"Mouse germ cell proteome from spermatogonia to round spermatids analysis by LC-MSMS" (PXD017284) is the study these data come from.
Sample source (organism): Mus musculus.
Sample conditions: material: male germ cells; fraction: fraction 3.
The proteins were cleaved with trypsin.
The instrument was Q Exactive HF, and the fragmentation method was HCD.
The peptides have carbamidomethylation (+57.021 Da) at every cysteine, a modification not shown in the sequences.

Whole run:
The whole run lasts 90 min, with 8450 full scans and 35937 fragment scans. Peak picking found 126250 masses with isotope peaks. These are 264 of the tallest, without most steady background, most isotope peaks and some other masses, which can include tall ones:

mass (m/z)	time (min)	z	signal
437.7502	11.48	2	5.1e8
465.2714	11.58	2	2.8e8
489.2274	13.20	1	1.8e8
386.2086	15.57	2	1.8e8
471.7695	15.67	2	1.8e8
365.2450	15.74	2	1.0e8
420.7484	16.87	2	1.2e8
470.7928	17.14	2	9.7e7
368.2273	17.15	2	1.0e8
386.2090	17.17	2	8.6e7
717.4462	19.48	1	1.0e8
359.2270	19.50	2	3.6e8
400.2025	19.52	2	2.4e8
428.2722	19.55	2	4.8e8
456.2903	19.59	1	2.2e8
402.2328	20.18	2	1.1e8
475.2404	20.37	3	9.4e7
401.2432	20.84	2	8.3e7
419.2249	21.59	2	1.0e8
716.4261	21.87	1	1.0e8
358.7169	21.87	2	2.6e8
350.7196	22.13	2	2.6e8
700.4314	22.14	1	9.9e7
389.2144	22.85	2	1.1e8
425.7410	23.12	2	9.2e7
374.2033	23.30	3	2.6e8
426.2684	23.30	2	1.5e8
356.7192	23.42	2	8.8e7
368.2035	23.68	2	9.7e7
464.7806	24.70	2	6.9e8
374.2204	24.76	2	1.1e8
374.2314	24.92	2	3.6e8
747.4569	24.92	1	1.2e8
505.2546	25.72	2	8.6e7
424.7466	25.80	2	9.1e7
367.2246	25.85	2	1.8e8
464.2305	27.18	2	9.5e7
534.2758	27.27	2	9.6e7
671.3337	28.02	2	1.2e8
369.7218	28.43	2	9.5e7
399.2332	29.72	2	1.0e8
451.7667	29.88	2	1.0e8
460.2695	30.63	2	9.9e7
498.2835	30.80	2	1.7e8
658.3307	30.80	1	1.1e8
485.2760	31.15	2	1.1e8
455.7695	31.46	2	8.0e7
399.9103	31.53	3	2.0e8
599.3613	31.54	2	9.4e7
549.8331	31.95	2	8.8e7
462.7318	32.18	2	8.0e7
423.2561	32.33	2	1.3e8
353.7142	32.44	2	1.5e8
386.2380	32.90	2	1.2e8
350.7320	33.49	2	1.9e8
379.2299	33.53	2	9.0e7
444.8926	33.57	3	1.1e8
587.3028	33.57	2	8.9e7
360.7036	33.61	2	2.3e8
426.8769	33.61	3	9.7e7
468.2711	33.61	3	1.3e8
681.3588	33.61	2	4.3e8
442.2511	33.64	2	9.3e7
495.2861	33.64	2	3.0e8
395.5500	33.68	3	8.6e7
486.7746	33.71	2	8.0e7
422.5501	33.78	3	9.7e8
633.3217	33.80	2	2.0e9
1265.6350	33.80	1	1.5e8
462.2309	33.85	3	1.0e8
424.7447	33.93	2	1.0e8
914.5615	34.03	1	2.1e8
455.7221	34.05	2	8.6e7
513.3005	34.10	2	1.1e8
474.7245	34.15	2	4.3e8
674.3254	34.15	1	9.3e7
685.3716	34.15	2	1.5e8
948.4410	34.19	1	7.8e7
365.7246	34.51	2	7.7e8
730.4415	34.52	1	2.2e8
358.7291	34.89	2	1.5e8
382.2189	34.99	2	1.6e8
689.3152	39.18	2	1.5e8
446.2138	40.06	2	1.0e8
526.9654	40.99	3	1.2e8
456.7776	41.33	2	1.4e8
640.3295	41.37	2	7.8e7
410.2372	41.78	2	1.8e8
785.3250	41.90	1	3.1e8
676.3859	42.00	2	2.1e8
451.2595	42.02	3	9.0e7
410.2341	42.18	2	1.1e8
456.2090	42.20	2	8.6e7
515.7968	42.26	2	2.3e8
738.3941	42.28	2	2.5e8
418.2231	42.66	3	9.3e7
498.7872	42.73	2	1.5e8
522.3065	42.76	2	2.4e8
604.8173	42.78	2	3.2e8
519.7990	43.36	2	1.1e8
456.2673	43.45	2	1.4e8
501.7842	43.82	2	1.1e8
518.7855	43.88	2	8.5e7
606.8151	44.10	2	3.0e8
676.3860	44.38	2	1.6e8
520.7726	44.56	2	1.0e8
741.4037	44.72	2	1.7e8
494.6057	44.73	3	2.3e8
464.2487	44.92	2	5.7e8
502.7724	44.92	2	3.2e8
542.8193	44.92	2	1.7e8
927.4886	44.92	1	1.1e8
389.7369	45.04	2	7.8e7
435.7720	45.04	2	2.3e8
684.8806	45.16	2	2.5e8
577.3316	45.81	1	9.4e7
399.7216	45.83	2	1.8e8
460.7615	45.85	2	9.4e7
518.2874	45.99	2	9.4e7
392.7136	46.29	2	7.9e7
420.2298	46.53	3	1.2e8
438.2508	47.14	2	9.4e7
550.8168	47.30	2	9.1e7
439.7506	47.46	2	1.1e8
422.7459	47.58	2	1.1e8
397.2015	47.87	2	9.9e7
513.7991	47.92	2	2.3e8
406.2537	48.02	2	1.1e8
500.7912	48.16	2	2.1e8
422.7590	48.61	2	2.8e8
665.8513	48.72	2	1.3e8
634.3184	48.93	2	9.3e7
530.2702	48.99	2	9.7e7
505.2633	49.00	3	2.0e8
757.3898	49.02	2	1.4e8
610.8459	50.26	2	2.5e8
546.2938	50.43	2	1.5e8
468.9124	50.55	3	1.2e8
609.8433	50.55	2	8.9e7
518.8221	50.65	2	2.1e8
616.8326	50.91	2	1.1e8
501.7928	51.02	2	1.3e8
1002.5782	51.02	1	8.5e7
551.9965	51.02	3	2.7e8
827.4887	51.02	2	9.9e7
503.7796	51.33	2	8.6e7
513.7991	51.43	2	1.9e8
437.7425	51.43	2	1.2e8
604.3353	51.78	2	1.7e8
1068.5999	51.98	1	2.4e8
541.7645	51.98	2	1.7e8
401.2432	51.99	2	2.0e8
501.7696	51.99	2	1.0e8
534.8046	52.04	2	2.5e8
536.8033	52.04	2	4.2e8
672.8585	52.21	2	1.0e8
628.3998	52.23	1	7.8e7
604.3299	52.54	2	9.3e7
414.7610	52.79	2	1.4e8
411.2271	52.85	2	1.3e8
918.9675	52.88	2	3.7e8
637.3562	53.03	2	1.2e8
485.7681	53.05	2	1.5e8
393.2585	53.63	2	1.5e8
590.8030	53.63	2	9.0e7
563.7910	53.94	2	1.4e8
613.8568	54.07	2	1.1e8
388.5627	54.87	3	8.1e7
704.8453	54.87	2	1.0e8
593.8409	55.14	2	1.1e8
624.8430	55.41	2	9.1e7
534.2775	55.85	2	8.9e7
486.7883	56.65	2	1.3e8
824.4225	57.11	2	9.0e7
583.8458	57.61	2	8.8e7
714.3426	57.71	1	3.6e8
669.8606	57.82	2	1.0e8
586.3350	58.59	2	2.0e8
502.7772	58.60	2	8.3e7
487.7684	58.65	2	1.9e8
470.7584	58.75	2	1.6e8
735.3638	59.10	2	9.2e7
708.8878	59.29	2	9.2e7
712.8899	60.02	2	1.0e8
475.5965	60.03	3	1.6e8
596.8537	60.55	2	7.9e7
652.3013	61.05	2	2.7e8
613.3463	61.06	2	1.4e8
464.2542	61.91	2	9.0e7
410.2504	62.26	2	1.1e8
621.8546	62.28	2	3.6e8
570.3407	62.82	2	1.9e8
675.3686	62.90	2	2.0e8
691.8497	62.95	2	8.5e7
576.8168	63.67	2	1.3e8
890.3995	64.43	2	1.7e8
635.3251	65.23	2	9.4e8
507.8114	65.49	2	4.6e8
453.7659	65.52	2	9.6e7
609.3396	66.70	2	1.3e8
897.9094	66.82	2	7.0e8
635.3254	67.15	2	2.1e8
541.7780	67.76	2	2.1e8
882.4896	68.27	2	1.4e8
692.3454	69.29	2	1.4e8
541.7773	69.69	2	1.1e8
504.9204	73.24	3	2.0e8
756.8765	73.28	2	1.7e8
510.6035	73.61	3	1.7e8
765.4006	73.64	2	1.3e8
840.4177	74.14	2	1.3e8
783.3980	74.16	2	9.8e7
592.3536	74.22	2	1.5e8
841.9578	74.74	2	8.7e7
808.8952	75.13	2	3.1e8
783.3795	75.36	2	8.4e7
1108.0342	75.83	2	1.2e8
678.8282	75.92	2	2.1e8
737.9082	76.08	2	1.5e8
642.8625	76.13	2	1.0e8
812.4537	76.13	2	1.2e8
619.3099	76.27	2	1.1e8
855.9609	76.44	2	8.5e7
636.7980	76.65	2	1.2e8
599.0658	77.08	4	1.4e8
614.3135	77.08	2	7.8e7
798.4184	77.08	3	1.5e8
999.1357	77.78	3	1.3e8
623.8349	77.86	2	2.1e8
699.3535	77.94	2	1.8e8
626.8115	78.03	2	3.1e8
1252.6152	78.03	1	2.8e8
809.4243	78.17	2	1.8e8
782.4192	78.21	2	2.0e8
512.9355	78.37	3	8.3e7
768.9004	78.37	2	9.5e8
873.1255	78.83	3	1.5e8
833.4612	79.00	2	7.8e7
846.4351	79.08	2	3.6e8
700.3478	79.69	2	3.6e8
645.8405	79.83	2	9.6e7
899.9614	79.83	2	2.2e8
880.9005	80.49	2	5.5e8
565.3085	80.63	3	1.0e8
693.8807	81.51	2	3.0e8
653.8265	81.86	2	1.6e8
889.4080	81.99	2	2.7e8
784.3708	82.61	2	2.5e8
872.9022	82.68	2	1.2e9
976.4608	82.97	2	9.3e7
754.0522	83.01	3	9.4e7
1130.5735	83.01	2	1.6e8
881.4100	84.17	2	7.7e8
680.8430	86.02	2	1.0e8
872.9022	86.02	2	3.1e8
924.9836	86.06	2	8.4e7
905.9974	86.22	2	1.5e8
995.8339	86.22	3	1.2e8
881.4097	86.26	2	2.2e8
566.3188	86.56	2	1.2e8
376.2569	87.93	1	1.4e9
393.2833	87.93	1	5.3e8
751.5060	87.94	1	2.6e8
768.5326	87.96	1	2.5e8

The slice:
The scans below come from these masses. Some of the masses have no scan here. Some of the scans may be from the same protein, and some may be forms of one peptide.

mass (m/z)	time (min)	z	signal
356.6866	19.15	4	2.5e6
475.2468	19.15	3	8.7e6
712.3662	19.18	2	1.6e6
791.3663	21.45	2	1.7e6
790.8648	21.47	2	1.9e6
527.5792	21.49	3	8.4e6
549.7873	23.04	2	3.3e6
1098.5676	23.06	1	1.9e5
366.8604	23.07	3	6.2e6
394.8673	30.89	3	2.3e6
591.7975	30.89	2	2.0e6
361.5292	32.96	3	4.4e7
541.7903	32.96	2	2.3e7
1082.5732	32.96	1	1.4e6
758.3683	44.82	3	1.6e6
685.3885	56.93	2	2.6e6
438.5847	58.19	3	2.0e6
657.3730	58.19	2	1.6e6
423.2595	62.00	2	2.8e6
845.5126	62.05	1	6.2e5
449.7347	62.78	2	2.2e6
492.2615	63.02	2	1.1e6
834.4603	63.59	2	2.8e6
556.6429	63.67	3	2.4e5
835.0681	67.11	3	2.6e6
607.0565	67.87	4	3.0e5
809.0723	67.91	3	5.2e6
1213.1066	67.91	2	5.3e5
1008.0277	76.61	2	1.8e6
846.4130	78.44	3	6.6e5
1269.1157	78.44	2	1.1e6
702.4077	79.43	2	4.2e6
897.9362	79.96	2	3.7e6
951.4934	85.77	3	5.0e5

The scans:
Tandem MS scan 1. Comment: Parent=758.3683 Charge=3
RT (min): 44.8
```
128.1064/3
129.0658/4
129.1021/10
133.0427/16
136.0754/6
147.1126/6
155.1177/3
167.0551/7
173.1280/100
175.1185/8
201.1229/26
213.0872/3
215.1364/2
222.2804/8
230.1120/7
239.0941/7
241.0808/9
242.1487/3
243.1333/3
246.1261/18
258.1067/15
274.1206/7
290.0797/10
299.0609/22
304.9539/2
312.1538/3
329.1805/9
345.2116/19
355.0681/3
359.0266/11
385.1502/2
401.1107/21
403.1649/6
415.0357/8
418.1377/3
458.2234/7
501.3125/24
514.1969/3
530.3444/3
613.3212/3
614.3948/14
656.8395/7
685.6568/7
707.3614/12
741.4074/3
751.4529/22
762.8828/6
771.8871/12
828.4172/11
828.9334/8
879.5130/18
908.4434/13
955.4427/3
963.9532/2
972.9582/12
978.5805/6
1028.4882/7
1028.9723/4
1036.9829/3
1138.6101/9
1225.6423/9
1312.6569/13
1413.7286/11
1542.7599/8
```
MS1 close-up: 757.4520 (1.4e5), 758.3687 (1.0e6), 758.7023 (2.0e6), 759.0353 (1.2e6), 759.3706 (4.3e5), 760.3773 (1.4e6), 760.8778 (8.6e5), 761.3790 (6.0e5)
Proposed peptide: SLQECLETSSCVQHIRPTK
How sure: very high, 99%
Other possibilities: none in contention
Peaks accounted for: a(2) 173.1280, b(2) 201.1229, y(4) 501.3125, y(6) 751.4529, y(3) 345.2116, y(7) 879.5130, internal-CL-CO 246.1261, Imm-C(cam) 133.0427, internal-QE 258.1067, y(5) 614.3948, y(15)^2+ 908.4434, y(12)^2+ 707.3614, y(13)^2+ 771.8871, y(16)^2+ 972.9582, y(12) 1413.7286, y(14)^2+ 828.4172, internal-EC 290.0797, y(1)-H2O 129.1021, b(3) 329.1805, y(10) 1225.6423, y(9) 1138.6101, y(13) 1542.7599, y(11)^2+ 656.8395, internal-CL 274.1206, y(17)-NH3^2+ 1028.4882, internal-QE-CO 230.1120, b(4) 458.2234, y(13)-H2O^2+ 762.8828, y(8) 978.5805, y(1) 147.1126, internal-ECL 403.1649, internal-QEC 418.1377, internal-LQ 242.1487, y(10)^2+ 613.3212, b(3)-NH3 312.1538, y(17)^2+ 1036.9829, internal-LE 243.1333, internal-LE-CO 215.1364, y(16)-H2O^2+ 963.9532, internal-ECL-H2O 385.1502

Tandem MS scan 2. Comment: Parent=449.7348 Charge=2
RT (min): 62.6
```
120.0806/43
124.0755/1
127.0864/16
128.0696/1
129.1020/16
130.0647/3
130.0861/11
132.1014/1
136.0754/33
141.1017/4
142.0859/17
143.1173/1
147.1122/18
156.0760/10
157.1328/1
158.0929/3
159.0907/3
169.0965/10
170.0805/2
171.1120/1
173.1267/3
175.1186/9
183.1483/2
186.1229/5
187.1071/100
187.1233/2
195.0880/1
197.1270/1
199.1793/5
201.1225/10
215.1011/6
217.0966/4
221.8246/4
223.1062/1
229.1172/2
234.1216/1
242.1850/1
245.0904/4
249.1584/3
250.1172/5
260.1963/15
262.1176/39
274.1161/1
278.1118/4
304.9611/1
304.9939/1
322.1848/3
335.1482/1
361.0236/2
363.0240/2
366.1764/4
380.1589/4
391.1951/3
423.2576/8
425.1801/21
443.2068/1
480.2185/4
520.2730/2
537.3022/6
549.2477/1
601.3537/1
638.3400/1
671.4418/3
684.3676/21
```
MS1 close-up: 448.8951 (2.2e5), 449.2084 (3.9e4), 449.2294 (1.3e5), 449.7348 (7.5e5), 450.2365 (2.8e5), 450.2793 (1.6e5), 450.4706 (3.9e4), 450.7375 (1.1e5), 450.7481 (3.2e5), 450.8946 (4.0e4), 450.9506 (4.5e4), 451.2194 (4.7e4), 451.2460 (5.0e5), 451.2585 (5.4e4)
Proposed peptide: DVFNYLK
How sure: very high, 99%
Other possibilities: none in contention
Peaks accounted for: a(2) 187.1071, Imm-F 120.0806, internal-FN 262.1176, Imm-Y 136.0754, internal-FNY 425.1801, y(5) 684.3676, y(1) 147.1122, y(1)-H2O 129.1020, y(2) 260.1963, y(1)-NH3 130.0861, y(3) 423.2576, y(4) 537.3022, b(2) 215.1011, internal-NY-CO 250.1172, internal-NY 278.1118, internal-NYL 391.1951, y(4)-NH3 520.2730, y(2)-H2O 242.1850, internal-FN-CO 234.1216

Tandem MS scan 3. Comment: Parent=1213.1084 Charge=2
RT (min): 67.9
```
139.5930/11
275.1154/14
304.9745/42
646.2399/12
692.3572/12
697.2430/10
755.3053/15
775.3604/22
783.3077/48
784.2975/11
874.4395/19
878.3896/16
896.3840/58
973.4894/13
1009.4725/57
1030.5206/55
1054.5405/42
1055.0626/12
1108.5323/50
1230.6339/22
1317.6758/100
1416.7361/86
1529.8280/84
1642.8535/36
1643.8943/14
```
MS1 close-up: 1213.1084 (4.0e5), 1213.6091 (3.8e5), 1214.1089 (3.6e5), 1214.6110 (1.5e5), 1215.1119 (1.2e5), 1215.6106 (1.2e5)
Proposed peptide: STEPCAHLLVSSIGVVGTAEQNR
How sure: very high, 99%
Other possibilities: none in contention
Peaks accounted for: y(13) 1317.6758, y(14) 1416.7361, y(15) 1529.8280, b(8) 896.3840, b(9) 1009.4725, y(10) 1030.5206, b(10) 1108.5323, b(7) 783.3077, y(20)^2+ 1054.5405, y(12) 1230.6339, y(7) 775.3604, y(8) 874.4395, b(8)-H2O 878.3896, a(7) 755.3053, y(9) 973.4894, b(6) 646.2399

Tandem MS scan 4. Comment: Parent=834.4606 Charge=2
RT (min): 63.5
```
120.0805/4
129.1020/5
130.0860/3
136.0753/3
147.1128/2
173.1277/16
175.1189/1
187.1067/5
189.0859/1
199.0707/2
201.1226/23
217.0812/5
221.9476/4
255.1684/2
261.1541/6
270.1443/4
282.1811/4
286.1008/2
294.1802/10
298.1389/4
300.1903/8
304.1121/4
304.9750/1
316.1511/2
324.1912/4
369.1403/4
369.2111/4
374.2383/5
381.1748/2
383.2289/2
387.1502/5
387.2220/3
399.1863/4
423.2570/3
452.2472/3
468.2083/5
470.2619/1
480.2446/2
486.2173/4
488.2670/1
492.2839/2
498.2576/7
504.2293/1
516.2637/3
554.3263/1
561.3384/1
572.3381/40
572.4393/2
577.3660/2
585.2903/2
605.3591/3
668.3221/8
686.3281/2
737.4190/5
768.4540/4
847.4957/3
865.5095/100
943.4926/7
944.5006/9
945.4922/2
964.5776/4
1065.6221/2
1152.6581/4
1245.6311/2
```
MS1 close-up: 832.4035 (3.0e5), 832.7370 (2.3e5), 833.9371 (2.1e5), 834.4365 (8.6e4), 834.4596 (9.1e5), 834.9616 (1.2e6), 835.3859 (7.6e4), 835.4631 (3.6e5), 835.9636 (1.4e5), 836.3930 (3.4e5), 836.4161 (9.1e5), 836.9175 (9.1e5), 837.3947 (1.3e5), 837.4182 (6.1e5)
Proposed peptide: SLVSESTVPPVPTLGGK
How sure: very high, 99%
Other possibilities: none in contention
Peaks accounted for: y(9) 865.5095, y(6) 572.3381, b(2) 201.1226, a(2) 173.1277, internal-VPP 294.1802, b(3) 300.1903, b(5)-H2O 498.2576, y(3) 261.1541, internal-SE 217.0812, y(4) 374.2383, y(2)-NH3 187.1067, y(1)-H2O 129.1020, y(8) 768.4540, b(4)-H2O 369.2111, internal-SES 304.1121, y(10) 964.5776, b(3)-H2O 282.1811, y(12) 1152.6581, internal-VSE-H2O 298.1389, b(5) 516.2637, y(9)-H2O 847.4957, internal-PPVPTL 605.3591, b(4) 387.2220, y(1)-NH3 130.0860, internal-SES-H2O 286.1008, b(7)-H2O 686.3281, internal-VSE 316.1511, y(1) 147.1128, y(11) 1065.6221, internal-SE-H2O 199.0707, b(6)-H2O 585.2903, a(5) 488.2670, y(6)-H2O 554.3263, internal-ST 189.0859

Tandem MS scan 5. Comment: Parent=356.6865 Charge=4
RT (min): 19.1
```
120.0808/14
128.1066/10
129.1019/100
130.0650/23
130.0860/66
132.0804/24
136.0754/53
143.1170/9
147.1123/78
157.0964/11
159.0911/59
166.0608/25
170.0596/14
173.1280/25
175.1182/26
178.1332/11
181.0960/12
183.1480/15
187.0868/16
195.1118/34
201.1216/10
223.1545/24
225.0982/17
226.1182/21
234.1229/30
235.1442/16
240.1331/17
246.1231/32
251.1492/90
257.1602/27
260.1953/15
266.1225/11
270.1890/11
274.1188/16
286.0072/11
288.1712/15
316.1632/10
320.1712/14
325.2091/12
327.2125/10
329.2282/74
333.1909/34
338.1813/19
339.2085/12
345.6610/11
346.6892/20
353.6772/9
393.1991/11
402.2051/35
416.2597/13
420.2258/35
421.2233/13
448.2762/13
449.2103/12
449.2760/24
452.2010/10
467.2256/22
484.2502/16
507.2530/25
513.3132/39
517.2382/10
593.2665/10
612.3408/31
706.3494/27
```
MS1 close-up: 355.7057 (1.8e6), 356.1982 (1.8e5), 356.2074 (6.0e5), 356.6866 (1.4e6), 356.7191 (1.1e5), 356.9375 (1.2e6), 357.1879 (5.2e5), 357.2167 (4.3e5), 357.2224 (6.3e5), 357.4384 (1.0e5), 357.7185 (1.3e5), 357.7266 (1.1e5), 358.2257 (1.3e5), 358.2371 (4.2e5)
Proposed peptide: LHSEKPQPSSWK
How sure: very high, 99%
Other possibilities: none in contention
Peaks accounted for: y(1)-H2O 129.1019, b(2) 251.1492, y(1) 147.1123, y(1)-NH3 130.0860, Imm-W 159.0911, y(3) 420.2258, b(7)-NH3^2+ 402.2051, y(2) 333.1909, y(4) 507.2530, a(2) 223.1545, b(4) 467.2256, b(6)^2+ 346.6892, b(3) 338.1813, b(3)-H2O 320.1712, b(4)-H2O 449.2103, y(2)-NH3 316.1632

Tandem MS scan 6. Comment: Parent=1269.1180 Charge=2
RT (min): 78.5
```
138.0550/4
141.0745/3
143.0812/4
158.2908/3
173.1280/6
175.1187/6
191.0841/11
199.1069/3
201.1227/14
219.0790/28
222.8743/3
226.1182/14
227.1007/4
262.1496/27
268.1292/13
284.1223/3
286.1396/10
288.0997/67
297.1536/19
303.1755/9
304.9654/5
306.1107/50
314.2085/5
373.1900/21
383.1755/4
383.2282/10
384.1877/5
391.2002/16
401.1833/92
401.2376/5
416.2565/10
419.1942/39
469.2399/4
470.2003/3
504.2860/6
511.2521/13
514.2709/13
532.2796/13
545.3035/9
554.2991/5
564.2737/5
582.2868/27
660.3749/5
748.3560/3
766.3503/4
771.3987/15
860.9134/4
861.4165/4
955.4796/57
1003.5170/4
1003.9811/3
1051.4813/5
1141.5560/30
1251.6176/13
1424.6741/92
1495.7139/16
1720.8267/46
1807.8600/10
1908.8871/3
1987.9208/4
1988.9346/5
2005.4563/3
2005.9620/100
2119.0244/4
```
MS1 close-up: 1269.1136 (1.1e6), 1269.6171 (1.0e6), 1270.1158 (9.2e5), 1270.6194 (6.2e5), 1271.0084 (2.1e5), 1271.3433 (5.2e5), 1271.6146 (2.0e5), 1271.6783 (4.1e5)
Proposed peptide: SMSLIPTSPQAPGEWPSPEELGAR
How sure: very high, 99%
Other possibilities: none in contention
Peaks accounted for: y(19) 2005.9620, b(4)-H2O 401.1833, y(13) 1424.6741, b(3)-H2O 288.0997, y(9) 955.4796, b(3) 306.1107, y(16) 1720.8267, b(4) 419.1942, y(10) 1141.5560, b(2) 219.0790, internal-PTSPQA 582.2868, internal-PQA 297.1536, a(4) 391.2002, y(14) 1495.7139, y(7) 771.3987, internal-SL 201.1227, internal-PQ 226.1182, internal-PTS-H2O 268.1292, b(5) 532.2796, internal-PTSPQ 511.2521, b(5)-H2O 514.2709, a(2) 191.0841, y(17) 1807.8600, y(4) 416.2565, internal-PTS 286.1396, y(5) 545.3035, y(3) 303.1755, internal-SL-CO 173.1280, y(1) 175.1187, a(5) 504.2860, y(19)-NH3 1988.9346, internal-SLI 314.2085, internal-SPQA 384.1877, y(16)^2+ iso1 861.4165, y(19)-H2O 1987.9208, internal-PE 227.1007, y(16)^2+ 860.9134, y(20) 2119.0244, y(18) 1908.8871, internal-PT 199.1069, internal-PGEW 470.2003, y(14)^2+ 748.3560, internal-PGE 284.1223

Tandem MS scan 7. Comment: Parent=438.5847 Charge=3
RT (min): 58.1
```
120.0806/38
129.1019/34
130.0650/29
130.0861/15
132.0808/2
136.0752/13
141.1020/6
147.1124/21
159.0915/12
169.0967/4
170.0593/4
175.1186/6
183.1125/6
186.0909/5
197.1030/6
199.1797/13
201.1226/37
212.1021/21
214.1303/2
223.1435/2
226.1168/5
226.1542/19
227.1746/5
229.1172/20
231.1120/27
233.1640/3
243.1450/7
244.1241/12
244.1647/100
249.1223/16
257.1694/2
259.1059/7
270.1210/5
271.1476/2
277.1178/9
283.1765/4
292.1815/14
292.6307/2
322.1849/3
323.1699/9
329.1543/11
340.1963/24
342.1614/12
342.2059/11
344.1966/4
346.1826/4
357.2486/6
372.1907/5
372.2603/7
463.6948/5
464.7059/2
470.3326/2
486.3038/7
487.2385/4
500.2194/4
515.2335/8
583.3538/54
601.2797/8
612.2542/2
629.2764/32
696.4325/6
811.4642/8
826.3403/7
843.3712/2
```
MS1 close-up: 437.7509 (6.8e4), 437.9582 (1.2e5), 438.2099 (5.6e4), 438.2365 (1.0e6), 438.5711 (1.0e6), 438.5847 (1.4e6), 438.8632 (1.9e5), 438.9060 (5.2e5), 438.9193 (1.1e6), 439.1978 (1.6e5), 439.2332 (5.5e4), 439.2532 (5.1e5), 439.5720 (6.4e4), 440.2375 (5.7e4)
Proposed peptide: EFILDIPNKPK
How sure: very high, 99%
Other possibilities: none in contention
Peaks accounted for: y(2) 244.1647, y(5) 583.3538, Imm-F 120.0806, y(1)-H2O 129.1019, internal-PNK 340.1963, y(1) 147.1124, y(2)-H2O 226.1542, a(2) 249.1223, y(1)-NH3 130.0861, y(5)^2+ 292.1815, b(2) 277.1178, y(7) 811.4642, y(3) 372.2603, b(2)-H2O 259.1059, y(4) 486.3038, y(6) 696.4325, b(3)-H2O 372.1907
Apparently also in the isolation window: GRDWNVDLIPK, 3+, precursor 438.24. Ions: b(2) 214.1303, b(3) 329.1543, y(3) 357.2486, y(4) 470.3326, b(4) 515.2335, b(5) 629.2764, b(7) 843.3712

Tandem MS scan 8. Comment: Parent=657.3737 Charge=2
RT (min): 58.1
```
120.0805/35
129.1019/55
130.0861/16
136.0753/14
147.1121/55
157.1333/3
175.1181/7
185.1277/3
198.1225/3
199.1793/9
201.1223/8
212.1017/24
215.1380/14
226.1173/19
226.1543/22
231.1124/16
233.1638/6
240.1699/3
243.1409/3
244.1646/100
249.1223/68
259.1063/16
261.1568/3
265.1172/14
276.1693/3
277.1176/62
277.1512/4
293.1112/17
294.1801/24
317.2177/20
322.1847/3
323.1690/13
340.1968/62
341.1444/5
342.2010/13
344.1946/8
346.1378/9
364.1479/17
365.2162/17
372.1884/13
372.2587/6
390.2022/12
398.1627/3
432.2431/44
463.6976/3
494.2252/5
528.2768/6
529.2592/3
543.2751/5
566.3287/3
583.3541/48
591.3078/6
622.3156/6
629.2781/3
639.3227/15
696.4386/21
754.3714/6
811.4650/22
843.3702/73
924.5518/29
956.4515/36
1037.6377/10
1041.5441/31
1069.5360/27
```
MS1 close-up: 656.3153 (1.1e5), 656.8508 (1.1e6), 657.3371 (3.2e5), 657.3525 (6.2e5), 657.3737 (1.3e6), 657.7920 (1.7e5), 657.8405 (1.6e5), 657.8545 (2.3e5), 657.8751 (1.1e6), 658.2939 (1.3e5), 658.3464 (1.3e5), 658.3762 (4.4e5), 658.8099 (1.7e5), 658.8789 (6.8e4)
Same neutral mass as scan 7, in a different charge state and at about the same time. Shared peaks include scan 7's b(2), y(1), y(2), y(3), y(5), y(6) and y(7).
Proposed peptide: EFILDIPNKPK
How sure: very high, 99%
Other possibilities: none in contention
Peaks accounted for: y(2) 244.1646, a(2) 249.1223, internal-PNK 340.1968, b(2) 277.1176, y(1) 147.1121, y(1)-H2O 129.1019, y(5) 583.3541, Imm-F 120.0805, y(8) 924.5518, internal-PN 212.1017, y(7) 811.4650, y(2)-H2O 226.1543, y(6) 696.4386, y(1)-NH3 130.0861, b(2)-H2O 259.1063, b(3)-H2O 372.1884, internal-ILD 342.2010, b(3) 390.2022, y(9) 1037.6377, y(3) 372.2587, internal-FI-CO 233.1638, y(5)-NH3 566.3287, internal-FI 261.1568

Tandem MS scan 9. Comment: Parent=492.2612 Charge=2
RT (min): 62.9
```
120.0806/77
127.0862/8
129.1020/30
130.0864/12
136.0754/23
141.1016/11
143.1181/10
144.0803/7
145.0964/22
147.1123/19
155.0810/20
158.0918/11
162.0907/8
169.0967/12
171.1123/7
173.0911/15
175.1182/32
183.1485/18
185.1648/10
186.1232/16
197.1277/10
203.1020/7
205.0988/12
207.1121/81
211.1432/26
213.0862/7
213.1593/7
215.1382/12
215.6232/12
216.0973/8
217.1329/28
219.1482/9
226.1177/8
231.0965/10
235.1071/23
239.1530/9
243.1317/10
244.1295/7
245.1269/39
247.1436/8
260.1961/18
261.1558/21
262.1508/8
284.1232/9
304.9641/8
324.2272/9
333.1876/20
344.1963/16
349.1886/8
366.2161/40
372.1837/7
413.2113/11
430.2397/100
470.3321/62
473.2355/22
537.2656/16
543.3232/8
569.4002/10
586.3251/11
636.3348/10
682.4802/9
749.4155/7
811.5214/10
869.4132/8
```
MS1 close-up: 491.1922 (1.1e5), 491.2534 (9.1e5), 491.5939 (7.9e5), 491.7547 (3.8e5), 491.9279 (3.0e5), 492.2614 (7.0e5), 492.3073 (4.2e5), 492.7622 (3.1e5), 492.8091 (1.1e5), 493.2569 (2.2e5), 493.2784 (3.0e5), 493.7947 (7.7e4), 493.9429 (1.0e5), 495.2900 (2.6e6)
Proposed peptide: SFLVFENK
How sure: very high, 99%
Other possibilities: none in contention
Peaks accounted for: a(2) 207.1121, Imm-F 120.0806, y(1)-H2O 129.1020, b(2) 235.1071, y(2) 261.1558, y(1) 147.1123, y(4) 537.2656, y(1)-NH3 130.0864, y(5) 636.3348, y(3)-H2O 372.1837, y(6) 749.4155, y(2)-NH3 244.1295
Apparently also in the isolation window: ATELVPLLK, 2+, precursor 492.31. Ions: b(2) 173.0911, y(2) 260.1961, y(4) 470.3321, y(5) 569.4002, y(6) 682.4802, y(7) 811.5214

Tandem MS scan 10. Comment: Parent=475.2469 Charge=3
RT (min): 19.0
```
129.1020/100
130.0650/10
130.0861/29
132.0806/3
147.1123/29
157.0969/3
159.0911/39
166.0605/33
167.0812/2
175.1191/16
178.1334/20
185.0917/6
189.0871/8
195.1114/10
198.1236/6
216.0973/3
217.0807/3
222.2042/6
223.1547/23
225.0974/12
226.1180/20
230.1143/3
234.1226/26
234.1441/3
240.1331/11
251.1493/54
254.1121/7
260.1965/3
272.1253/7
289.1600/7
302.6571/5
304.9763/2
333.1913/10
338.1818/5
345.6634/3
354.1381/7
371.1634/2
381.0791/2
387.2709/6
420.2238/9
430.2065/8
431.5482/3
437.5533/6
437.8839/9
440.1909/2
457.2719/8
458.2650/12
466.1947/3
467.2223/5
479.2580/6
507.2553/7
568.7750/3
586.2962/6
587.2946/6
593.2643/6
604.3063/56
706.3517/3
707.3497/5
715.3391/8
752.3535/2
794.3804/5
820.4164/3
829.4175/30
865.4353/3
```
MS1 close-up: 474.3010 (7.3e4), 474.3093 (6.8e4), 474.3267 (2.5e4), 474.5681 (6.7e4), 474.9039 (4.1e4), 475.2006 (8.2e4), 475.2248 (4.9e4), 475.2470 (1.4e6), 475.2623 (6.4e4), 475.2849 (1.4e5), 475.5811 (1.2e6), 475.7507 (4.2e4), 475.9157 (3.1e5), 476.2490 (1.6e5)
Same neutral mass as scan 5, in a different charge state and at about the same time. Recurring here: scan 5's b(2), b(3), b(4), y(1), y(2), y(3) and y(4).
Proposed peptide: LHSEKPQPSSWK
How sure: very high, 99%
Other possibilities: none in contention
Peaks accounted for: y(1)-H2O 129.1020, y(5) 604.3063, b(2) 251.1493, Imm-W 159.0911, y(7) 829.4175, y(1) 147.1123, y(1)-NH3 130.0861, a(2) 223.1547, internal-PQ 226.1180, internal-HS 225.0974, y(2) 333.1913, y(3) 420.2238, y(11)^3+ iso1 437.8839, y(6)-NH3 715.3391, internal-SE-CO 189.0871, y(4) 507.2553, b(5)-H2O^2+ 289.1600, internal-PSS-H2O 254.1121, internal-PSS 272.1253, internal-HSE 354.1381, y(10)^2+ 587.2946, y(11)^3+ 437.5533, y(8)^2+ 479.2580, internal-PS 185.0917, y(5)-H2O 586.2962, internal-PQ-CO 198.1236, b(4) 467.2223, y(5)^2+ 302.6571, b(3) 338.1818, internal-PS-CO 157.0969, internal-SE 217.0807, internal-PS-H2O 167.0812

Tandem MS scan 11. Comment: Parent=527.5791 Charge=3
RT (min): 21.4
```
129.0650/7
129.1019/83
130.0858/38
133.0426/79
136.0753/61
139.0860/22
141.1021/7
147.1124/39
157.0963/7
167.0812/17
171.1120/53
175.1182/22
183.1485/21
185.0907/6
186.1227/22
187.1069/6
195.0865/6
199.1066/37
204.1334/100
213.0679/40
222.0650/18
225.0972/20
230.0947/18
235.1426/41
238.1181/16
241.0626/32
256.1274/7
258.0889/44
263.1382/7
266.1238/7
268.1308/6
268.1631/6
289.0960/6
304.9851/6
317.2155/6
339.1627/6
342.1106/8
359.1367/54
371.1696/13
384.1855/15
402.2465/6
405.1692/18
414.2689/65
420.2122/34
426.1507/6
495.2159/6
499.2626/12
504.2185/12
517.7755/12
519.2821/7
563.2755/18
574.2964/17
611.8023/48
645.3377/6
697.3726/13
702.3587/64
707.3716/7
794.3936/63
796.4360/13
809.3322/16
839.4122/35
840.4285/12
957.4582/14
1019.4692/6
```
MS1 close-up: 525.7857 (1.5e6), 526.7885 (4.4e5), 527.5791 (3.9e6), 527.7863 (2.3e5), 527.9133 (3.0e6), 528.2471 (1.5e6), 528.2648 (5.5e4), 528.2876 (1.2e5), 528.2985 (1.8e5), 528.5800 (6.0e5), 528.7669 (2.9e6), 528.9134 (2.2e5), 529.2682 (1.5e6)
Proposed peptide: CPTPSAQHGACPLGK
How sure: very high, 99%
Other possibilities: none in contention
Peaks accounted for: y(2) 204.1334, y(1)-H2O 129.1019, a(1) 133.0426, y(4) 414.2689, y(7) 702.3587, b(3) 359.1367, internal-LG 171.1120, y(12)^2+ 611.8023, b(2) 258.0889, y(1) 147.1124, y(1)-NH3 130.0858, internal-PT 199.1066, y(8) 839.4122, y(8)^2+ 420.2122, y(2)-H2O 186.1227, y(11)^2+ 563.2755, a(2) 230.0947, y(5) 574.2964, internal-PS-H2O 167.0812, internal-PSA-H2O 238.1181, internal-PSAQ 384.1855, b(10)^2+ 504.2185, internal-PSA 256.1274, internal-GA 129.0650, internal-PS-CO 157.0963, internal-QH 266.1238, internal-HG 195.0865, b(10)-H2O^2+ 495.2159, internal-HGAC 426.1507, y(2)-NH3 187.1069, y(3) 317.2155, internal-PLG 268.1631, internal-GAC 289.0960, internal-PS 185.0907, y(6) 645.3377

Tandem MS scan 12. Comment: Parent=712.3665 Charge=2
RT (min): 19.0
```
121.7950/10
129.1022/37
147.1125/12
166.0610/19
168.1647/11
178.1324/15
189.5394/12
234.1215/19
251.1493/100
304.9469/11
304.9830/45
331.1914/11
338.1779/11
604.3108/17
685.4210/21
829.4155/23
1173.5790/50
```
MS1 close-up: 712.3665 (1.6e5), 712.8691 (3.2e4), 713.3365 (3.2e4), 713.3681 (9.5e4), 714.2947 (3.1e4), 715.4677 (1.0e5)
The same neutral mass as scan 10, at another charge and at about the same time. Shared peaks include that scan's b(2), b(3), y(1), y(5) and y(7).
Proposed peptide: LHSEKPQPSSWK
How sure: high, 90%
Other possibilities: none in contention
Peaks accounted for: b(2) 251.1493, y(10) 1173.5790, y(1)-H2O 129.1022, y(7) 829.4155, y(5) 604.3108, y(1) 147.1125, b(3) 338.1779

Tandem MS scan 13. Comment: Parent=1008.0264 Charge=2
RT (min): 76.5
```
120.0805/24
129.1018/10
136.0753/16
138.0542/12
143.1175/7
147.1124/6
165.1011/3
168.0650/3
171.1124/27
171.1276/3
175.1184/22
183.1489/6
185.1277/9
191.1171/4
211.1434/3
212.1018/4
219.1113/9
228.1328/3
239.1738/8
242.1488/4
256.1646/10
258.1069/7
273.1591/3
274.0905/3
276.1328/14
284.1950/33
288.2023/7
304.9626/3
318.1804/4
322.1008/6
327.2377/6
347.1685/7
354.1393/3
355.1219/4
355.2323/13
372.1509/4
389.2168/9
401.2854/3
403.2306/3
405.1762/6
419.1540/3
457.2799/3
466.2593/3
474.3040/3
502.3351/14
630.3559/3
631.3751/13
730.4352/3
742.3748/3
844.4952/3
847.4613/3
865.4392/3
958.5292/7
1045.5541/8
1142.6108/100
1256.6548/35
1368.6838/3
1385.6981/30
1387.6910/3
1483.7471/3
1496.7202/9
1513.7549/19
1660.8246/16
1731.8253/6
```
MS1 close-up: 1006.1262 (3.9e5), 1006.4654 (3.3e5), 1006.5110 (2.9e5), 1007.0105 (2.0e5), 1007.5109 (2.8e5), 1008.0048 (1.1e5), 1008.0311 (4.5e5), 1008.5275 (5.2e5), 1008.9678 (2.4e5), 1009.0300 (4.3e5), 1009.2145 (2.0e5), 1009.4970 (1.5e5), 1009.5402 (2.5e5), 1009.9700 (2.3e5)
Proposed peptide: VALAFQENPSNNVETLLR
How sure: very high, 99%
Other possibilities: none in contention
Peaks accounted for: y(10) 1142.6108, y(11) 1256.6548, b(3) 284.1950, y(12) 1385.6981, b(2) 171.1124, Imm-F 120.0805, y(1) 175.1184, y(14) 1660.8246, internal-FQ 276.1328, y(4) 502.3351, y(5) 631.3751, b(4) 355.2323, internal-ALA 256.1646, internal-AF 219.1113, internal-AL 185.1277, y(9) 1045.5541, y(2) 288.2023, internal-AFQ 347.1685, a(2) 143.1175, internal-QE 258.1069, y(8) 958.5292, internal-FQE 405.1762, a(4) 327.2377, internal-AF-CO 191.1171, internal-QEN 372.1509, internal-NP 212.1018, y(3) 401.2854, b(7)-NH3 742.3748, internal-ALAF 403.2306, internal-QEN-H2O 354.1393, b(6) 630.3559

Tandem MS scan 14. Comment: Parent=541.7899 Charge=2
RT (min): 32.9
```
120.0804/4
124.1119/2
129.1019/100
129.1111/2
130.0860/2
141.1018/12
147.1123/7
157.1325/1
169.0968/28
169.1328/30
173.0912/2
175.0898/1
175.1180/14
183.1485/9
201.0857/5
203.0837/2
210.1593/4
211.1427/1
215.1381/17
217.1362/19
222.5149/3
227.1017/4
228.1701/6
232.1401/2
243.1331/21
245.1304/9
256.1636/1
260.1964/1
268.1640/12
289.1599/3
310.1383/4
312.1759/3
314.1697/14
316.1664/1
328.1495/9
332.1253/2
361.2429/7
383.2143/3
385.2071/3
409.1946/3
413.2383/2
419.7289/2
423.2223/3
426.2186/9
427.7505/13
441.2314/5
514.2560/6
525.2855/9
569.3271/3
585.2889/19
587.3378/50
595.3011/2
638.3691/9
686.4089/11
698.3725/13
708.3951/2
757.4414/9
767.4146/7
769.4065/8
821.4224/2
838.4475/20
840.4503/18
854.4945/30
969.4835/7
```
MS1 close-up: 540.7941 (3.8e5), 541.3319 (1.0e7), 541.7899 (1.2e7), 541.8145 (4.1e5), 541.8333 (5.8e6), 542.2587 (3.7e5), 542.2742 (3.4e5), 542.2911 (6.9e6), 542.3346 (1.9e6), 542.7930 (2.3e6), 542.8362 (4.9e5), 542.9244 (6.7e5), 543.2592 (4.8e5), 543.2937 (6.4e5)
Proposed peptide: LEAAIAMAHR
How sure: very high, 99%
Other possibilities: none in contention
Peaks accounted for: b(2) 243.1331, y(5) 585.2889, y(8) 840.4503, a(2) 215.1381, y(1) 175.1180, b(3) 314.1697, y(6) 698.3725, y(7) 769.4065, y(9) 969.4835, y(4) 514.2560, y(3) 383.2143, b(4) 385.2071, b(6) 569.3271, y(2) 312.1759, internal-AAI 256.1636, internal-IAM 316.1664
Apparently also in the isolation window: KVPAVPETLK, 2+, precursor 541.33. Ions: y(1) 147.1123, b(2) 228.1701, y(2) 260.1964, y(3) 361.2429, y(5) 587.3378, y(6) 686.4089, y(7) 757.4414, y(8) 854.4945

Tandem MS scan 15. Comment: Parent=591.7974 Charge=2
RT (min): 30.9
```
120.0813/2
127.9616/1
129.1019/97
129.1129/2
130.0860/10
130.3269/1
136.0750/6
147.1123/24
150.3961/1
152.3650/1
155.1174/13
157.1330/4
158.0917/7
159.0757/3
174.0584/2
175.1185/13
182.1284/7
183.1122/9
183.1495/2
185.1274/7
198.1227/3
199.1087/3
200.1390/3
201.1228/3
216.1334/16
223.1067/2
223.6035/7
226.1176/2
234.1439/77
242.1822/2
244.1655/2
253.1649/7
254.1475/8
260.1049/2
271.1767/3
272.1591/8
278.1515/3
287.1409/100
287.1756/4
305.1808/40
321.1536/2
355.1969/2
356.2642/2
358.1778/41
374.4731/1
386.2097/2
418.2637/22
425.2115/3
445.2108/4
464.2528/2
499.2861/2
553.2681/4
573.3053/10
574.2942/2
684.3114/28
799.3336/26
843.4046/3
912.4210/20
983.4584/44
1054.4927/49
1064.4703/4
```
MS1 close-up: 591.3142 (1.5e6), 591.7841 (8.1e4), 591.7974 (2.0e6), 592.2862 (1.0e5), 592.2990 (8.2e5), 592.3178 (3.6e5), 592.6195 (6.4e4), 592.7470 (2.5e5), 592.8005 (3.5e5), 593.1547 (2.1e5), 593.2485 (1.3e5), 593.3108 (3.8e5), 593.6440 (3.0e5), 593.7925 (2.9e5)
Proposed peptide: KAALDMQSYR
How sure: very high, 99%
Other possibilities: none in contention
Peaks accounted for: y(9) 1054.4927, y(8) 983.4584, y(5) 684.3114, y(6) 799.3336, y(7) 912.4210, y(1) 175.1185, b(2)-NH3 183.1122, b(3)-NH3 254.1475, b(3)-H2O 253.1649, b(2)-H2O 182.1284, y(1)-NH3 158.0917, Imm-Y 136.0750, y(4) 553.2681, b(2) 200.1390, y(3) 425.2115, b(3) 271.1767, Imm-R 129.1129, b(5) 499.2861, y(2)-NH3 321.1536

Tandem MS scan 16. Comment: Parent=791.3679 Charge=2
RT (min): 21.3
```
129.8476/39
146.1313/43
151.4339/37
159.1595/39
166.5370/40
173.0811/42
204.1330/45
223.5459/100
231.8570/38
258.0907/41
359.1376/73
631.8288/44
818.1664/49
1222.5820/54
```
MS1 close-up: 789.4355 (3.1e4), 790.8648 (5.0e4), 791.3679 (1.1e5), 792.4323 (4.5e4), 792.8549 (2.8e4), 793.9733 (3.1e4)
Proposed peptide: CPTPSAQHGACPLGK via the M+1 peak
How sure: low, 55%
Other possibilities: another sequence or form (low, 45%)
Peaks accounted for: b(3) 359.1376, y(12) 1222.5820, y(2) 204.1330, b(2) 258.0907

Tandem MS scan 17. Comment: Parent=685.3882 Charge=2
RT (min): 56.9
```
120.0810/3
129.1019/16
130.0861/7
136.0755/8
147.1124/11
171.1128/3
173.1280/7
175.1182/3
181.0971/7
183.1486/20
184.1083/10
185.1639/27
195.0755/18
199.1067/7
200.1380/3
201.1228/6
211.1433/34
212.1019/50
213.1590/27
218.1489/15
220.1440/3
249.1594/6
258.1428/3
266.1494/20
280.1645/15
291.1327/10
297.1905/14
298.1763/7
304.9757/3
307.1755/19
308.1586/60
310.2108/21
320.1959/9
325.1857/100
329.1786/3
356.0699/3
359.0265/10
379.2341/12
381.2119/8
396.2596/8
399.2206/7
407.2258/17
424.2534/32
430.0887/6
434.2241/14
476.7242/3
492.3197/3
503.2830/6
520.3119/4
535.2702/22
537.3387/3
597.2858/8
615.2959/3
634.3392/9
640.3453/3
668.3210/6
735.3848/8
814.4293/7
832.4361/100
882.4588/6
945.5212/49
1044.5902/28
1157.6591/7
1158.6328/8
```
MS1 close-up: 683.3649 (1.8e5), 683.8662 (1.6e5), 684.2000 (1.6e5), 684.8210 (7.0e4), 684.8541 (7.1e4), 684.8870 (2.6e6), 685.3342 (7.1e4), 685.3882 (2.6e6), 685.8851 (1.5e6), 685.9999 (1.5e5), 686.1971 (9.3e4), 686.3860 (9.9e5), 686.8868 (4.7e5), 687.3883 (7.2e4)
Proposed peptide: NPLVLPTVTSEAK via the M+1 peak
How sure: very high, 99%
Other possibilities: none in contention
Peaks accounted for: y(8) 832.4361, b(3) 325.1857, b(3)-NH3 308.1586, b(2) 212.1019, y(9) 945.5212, internal-PL 211.1433, b(4) 424.2534, y(10) 1044.5902, internal-LV-CO 185.1639, internal-LV 213.1590, y(5) 535.2702, internal-PLV 310.2108, internal-PL-CO 183.1486, b(3)-H2O 307.1755, b(2)-NH3 195.0755, b(4)-NH3 407.2258, y(1)-H2O 129.1019, internal-PTV-H2O 280.1645, y(2) 218.1489, y(4) 434.2241, a(3) 297.1905, y(1) 147.1124, a(2) 184.1083, y(6) 634.3392, y(7) 735.3848, a(4) 396.2596, internal-PTV 298.1763, internal-PTVT 399.2206, y(1)-NH3 130.0861, internal-PT 199.1067, y(8)-H2O 814.4293, internal-PT-H2O 181.0971, y(2)-NH3 201.1228, b(5)-NH3 520.3119, internal-PTVTSE 615.2959, y(2)-H2O 200.1380, internal-PT-CO 171.1128, y(3)-H2O 329.1786, b(5) 537.3387

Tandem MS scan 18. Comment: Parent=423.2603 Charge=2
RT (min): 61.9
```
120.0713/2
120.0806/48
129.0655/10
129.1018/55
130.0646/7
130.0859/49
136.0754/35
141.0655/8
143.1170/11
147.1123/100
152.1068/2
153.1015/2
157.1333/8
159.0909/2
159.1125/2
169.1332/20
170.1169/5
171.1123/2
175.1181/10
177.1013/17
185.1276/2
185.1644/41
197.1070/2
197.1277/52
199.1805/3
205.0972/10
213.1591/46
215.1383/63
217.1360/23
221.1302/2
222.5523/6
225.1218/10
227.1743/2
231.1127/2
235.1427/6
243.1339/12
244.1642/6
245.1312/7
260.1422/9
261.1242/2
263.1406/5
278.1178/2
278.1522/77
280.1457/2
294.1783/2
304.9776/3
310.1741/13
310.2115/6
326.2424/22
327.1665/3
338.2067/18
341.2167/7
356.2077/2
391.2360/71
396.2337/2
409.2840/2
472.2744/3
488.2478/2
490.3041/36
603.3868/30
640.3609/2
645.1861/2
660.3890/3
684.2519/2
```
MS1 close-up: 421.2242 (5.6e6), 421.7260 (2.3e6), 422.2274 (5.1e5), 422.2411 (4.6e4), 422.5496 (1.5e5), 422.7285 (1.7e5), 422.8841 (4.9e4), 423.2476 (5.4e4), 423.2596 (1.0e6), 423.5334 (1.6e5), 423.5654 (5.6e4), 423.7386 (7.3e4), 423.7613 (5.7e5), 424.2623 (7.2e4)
Proposed peptide: ELLVLMK
How sure: very high, 99%
Other possibilities: none in contention
Peaks accounted for: y(1) 147.1123, y(2) 278.1522, y(3) 391.2360, a(2) 215.1383, y(1)-H2O 129.1018, y(1)-NH3 130.0859, internal-LV 213.1591, internal-LV-CO 185.1644, y(4) 490.3041, y(5) 603.3868, internal-LM-CO 217.1360, internal-LLV 326.2424, b(3)-H2O 338.2067, b(2) 243.1339, b(2)-H2O 225.1218, y(2)-H2O 260.1422, internal-LM 245.1312, internal-LL-CO 199.1805, internal-LL 227.1743, y(2)-NH3 261.1242

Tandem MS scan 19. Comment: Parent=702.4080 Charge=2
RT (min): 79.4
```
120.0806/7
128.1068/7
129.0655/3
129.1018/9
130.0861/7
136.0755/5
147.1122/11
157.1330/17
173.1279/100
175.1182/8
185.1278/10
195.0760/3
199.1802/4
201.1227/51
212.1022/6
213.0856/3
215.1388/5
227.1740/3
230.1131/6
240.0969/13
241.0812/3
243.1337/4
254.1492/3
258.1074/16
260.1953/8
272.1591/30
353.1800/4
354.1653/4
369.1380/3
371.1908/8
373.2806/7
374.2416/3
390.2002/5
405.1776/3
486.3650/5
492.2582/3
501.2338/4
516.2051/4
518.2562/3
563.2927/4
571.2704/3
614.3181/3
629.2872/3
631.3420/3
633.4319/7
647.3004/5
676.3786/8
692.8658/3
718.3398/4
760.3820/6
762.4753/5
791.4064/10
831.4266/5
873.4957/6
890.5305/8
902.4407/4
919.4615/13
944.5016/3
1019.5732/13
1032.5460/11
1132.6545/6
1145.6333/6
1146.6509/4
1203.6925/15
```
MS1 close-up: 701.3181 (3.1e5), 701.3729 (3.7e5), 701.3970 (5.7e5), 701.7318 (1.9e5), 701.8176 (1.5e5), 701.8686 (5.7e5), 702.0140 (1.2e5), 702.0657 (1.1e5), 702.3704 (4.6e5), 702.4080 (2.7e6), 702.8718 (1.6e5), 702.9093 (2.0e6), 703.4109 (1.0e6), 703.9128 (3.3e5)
Proposed peptide: TVALEQEFLLIK
How sure: very high, 99%
Other possibilities: none in contention
Peaks accounted for: a(2) 173.1279, b(2) 201.1227, b(3) 272.1591, internal-AL-CO 157.1330, internal-EQ 258.1074, y(10) 1203.6925, internal-EQ-H2O 240.0969, y(8) 1019.5732, y(1) 147.1122, internal-AL 185.1278, y(1)-H2O 129.1018, y(2) 260.1953, y(7) 890.5305, internal-LEQ 371.1908, y(3) 373.2806, Imm-F 120.0806, y(1)-NH3 130.0861, y(5) 633.4319, y(9) 1132.6545, internal-EQ-CO 230.1131, y(4) 486.3650, internal-LE-CO 215.1388, y(6) 762.4753, internal-EFL 390.2002, internal-LEQ-H2O 353.1800, internal-LE 243.1337, internal-LL-CO 199.1802, internal-QEF 405.1776, internal-LL 227.1740, b(3)-H2O 254.1492, internal-QEFL 518.2562, internal-FLL 374.2416

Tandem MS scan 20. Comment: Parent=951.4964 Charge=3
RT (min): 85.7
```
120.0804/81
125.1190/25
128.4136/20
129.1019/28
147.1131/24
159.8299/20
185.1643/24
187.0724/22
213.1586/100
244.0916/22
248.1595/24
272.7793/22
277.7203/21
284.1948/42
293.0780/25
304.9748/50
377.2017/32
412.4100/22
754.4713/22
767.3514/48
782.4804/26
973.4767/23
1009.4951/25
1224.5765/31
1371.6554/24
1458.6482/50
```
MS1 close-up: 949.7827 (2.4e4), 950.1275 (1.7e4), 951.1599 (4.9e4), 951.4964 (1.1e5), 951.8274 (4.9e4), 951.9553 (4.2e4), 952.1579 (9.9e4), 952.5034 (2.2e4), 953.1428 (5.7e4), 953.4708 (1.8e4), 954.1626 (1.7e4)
Proposed peptide: VLALSQGLIAADQLSFTDLQNFEETK via the M+1 peak
How sure: high, 90%
Other possibilities: none in contention
Peaks accounted for: b(2) 213.1586, Imm-F 120.0804, y(12) 1458.6482, y(6) 767.3514, b(3) 284.1948, y(3) 377.2017, y(10) 1224.5765, y(1)-H2O 129.1019, b(8) 782.4804, y(2) 248.1595, y(1) 147.1131, y(11) 1371.6554, a(2) 185.1643, internal-AD 187.0724, internal-DQ 244.0916

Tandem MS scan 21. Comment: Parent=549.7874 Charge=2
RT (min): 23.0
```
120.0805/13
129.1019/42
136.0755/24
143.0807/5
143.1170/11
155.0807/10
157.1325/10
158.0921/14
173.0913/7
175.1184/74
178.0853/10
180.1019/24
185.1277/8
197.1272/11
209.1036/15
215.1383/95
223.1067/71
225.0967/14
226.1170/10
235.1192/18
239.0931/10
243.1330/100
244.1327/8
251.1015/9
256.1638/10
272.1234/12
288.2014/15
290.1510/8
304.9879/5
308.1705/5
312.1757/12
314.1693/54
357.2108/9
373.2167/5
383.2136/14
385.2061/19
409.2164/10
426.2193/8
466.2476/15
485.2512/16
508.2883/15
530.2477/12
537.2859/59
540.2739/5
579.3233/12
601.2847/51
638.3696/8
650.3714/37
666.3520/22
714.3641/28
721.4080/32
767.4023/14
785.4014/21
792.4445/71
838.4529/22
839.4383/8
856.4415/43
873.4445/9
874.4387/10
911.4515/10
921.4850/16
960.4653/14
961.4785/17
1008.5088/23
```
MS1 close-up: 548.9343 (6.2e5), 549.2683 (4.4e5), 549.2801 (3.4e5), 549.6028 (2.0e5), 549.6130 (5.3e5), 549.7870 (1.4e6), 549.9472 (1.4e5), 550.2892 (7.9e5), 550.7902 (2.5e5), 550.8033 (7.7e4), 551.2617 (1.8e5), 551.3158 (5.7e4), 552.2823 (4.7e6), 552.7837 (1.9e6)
Against scan 14, this peptide measures about 16.00 Da heavier. Recurring here: that scan's b(2), b(3), b(4), y(1), y(2) and y(3). Moved by the same mass: scan 14's y(4) to 530.2477, y(5) to 601.2847, y(6) to 714.3641, y(7) to 785.4014, y(8) to 856.4415.
Proposed peptide: LEAAIAM[+15.9949]AHR
How sure: very high, 99%
Other possibilities: none in contention
Peaks accounted for: b(2) 243.1330, a(2) 215.1383, y(1) 175.1184, y(8)-CH4SO 792.4445, y(5)-CH4SO 537.2859, b(3) 314.1693, y(5) 601.2847, y(8) 856.4415, y(6)-CH4SO 650.3714, y(7)-CH4SO 721.4080, y(6) 714.3641, y(7) 785.4014, b(4) 385.2061, y(9)-CH4SO 921.4850, y(4)-CH4SO 466.2476, y(3) 383.2136, y(1)-NH3 158.0921, y(4) 530.2477, y(2) 312.1757, internal-EAA 272.1234, internal-AAI 256.1638, a(4) 357.2108
Apparently also in the isolation window: VAHSDKPGSTSAVSFR, 3+, precursor 549.28. Ions: b(3) 308.1705, y(3) 409.2164, y(4) 508.2883, y(5) 579.3233, y(6) 666.3520, y(7) 767.4023, y(9) 911.4515, y(10) 1008.5088

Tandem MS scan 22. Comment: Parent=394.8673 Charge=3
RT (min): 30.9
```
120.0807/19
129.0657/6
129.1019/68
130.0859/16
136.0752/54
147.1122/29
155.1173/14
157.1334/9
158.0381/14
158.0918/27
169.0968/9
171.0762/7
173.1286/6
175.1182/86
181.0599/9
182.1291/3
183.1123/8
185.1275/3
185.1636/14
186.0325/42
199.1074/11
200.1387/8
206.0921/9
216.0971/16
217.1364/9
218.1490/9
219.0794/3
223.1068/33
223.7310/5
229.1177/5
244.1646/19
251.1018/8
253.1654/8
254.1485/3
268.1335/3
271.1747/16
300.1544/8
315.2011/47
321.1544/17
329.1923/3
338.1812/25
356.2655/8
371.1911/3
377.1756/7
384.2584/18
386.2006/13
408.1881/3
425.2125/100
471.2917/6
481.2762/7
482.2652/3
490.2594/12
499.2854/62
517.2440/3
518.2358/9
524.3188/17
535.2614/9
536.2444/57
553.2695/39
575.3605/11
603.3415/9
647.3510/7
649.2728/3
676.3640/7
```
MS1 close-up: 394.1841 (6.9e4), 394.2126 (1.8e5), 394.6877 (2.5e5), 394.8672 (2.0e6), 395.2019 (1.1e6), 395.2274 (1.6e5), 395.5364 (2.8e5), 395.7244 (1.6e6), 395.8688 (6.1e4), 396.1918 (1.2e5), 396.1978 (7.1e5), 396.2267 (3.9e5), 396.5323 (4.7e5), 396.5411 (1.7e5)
The same neutral mass as scan 15, at another charge and at about the same time. Recurring here: scan 15's b(2), b(3), b(5), y(1), y(3) and y(4).
Proposed peptide: KAALDMQSYR
How sure: very high, 99%
Other possibilities: none in contention
Peaks accounted for: y(3) 425.2125, y(1) 175.1182, b(5) 499.2854, y(4)-NH3 536.2444, Imm-Y 136.0752, y(4) 553.2695, internal-SY-CO 223.1068, y(1)-NH3 158.0918, y(2) 338.1812, b(4) 384.2584, y(2)-NH3 321.1544, internal-QS 216.0971, b(3) 271.1747, y(4)-H2O 535.2614, internal-AL-CO 157.1334, b(2)-NH3 183.1123, internal-ALD 300.1544, b(3)-H2O 253.1654, b(2) 200.1387, a(4) 356.2655, internal-SY 251.1018, b(5)-H2O 481.2762, a(5) 471.2917, internal-LD 229.1177, internal-AL 185.1275, y(3)-NH3 408.1881, y(4)-H2O^2+ 268.1335, internal-AALD 371.1911, b(3)-NH3 254.1485, b(2)-H2O 182.1291

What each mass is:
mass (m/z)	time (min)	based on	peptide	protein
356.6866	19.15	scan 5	LHSEKPQPSSWK	Zcwpw1
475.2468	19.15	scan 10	LHSEKPQPSSWK	Zcwpw1
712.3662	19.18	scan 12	LHSEKPQPSSWK	Zcwpw1
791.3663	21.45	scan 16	CPTPSAQHGACPLGK via the M+1 peak (uncertain)	Zcwpw1, if the peptide is right
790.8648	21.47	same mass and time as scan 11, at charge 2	CPTPSAQHGACPLGK	Zcwpw1
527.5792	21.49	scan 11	CPTPSAQHGACPLGK	Zcwpw1
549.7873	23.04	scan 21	LEAAIAM[+15.9949]AHR	Zcwpw1
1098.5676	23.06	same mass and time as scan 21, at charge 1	LEAAIAM[+15.9949]AHR	Zcwpw1
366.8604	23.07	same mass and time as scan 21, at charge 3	LEAAIAM[+15.9949]AHR	Zcwpw1
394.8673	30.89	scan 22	KAALDMQSYR	Samd4b
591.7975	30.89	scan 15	KAALDMQSYR	Samd4b
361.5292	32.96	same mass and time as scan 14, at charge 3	LEAAIAMAHR	Zcwpw1
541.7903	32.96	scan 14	LEAAIAMAHR	Zcwpw1
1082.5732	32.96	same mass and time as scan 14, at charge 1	LEAAIAMAHR	Zcwpw1
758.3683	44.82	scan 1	SLQECLETSSCVQHIRPTK	Zcwpw1
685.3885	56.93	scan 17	NPLVLPTVTSEAK via the M+1 peak	Ccnb3
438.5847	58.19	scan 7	EFILDIPNKPK	Ccnb3
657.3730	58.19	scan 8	EFILDIPNKPK	Ccnb3
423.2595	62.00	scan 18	ELLVLMK	Ccnb3
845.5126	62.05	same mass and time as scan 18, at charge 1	ELLVLMK	Ccnb3
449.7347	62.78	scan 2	DVFNYLK	Ccnb3
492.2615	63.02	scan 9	SFLVFENK	Ccnb3
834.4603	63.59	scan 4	SLVSESTVPPVPTLGGK	Zcwpw1
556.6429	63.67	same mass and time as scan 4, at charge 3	SLVSESTVPPVPTLGGK	Zcwpw1
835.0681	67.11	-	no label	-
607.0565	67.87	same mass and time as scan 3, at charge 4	STEPCAHLLVSSIGVVGTAEQNR	Ddt
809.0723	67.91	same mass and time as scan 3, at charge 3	STEPCAHLLVSSIGVVGTAEQNR	Ddt
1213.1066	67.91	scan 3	STEPCAHLLVSSIGVVGTAEQNR	Ddt
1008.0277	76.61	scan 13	VALAFQENPSNNVETLLR	Ccnb3
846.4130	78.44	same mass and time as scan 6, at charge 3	SMSLIPTSPQAPGEWPSPEELGAR	Samd4b
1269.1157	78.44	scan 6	SMSLIPTSPQAPGEWPSPEELGAR	Samd4b
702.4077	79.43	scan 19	TVALEQEFLLIK	Ccnb3
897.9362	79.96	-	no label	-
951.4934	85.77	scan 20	VLALSQGLIAADQLSFTDLQNFEETK via the M+1 peak	Ccnb3

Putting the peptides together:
- Scans 1, 4, 5, 10, 11, 12, 14 and 21: 5 peptides of Zinc finger CW-type PWWP domain protein 1 (Zcwpw1, Q6IR42). These scans cover residues 26-37, 111-129, 391-400, 499-515 and 556-570 of its 630 residues. Scan 16 may belong here too.
- Scans 2, 7, 8, 9, 13, 17, 18, 19 and 20: 8 peptides of G2/mitotic-specific cyclin-B3 (Ccnb3, Q810T2). These scans cover residues 115-125, 560-572, 754-765, 903-909, 916-933, 1014-1039, 1049-1056 and 1138-1144 of its 1396 residues.
- Scans 6, 15 and 22: 2 peptides of Protein Smaug homolog 2 (Samd4b, Q80XS6). These scans cover residues 236-259 and 530-539 of its 687 residues.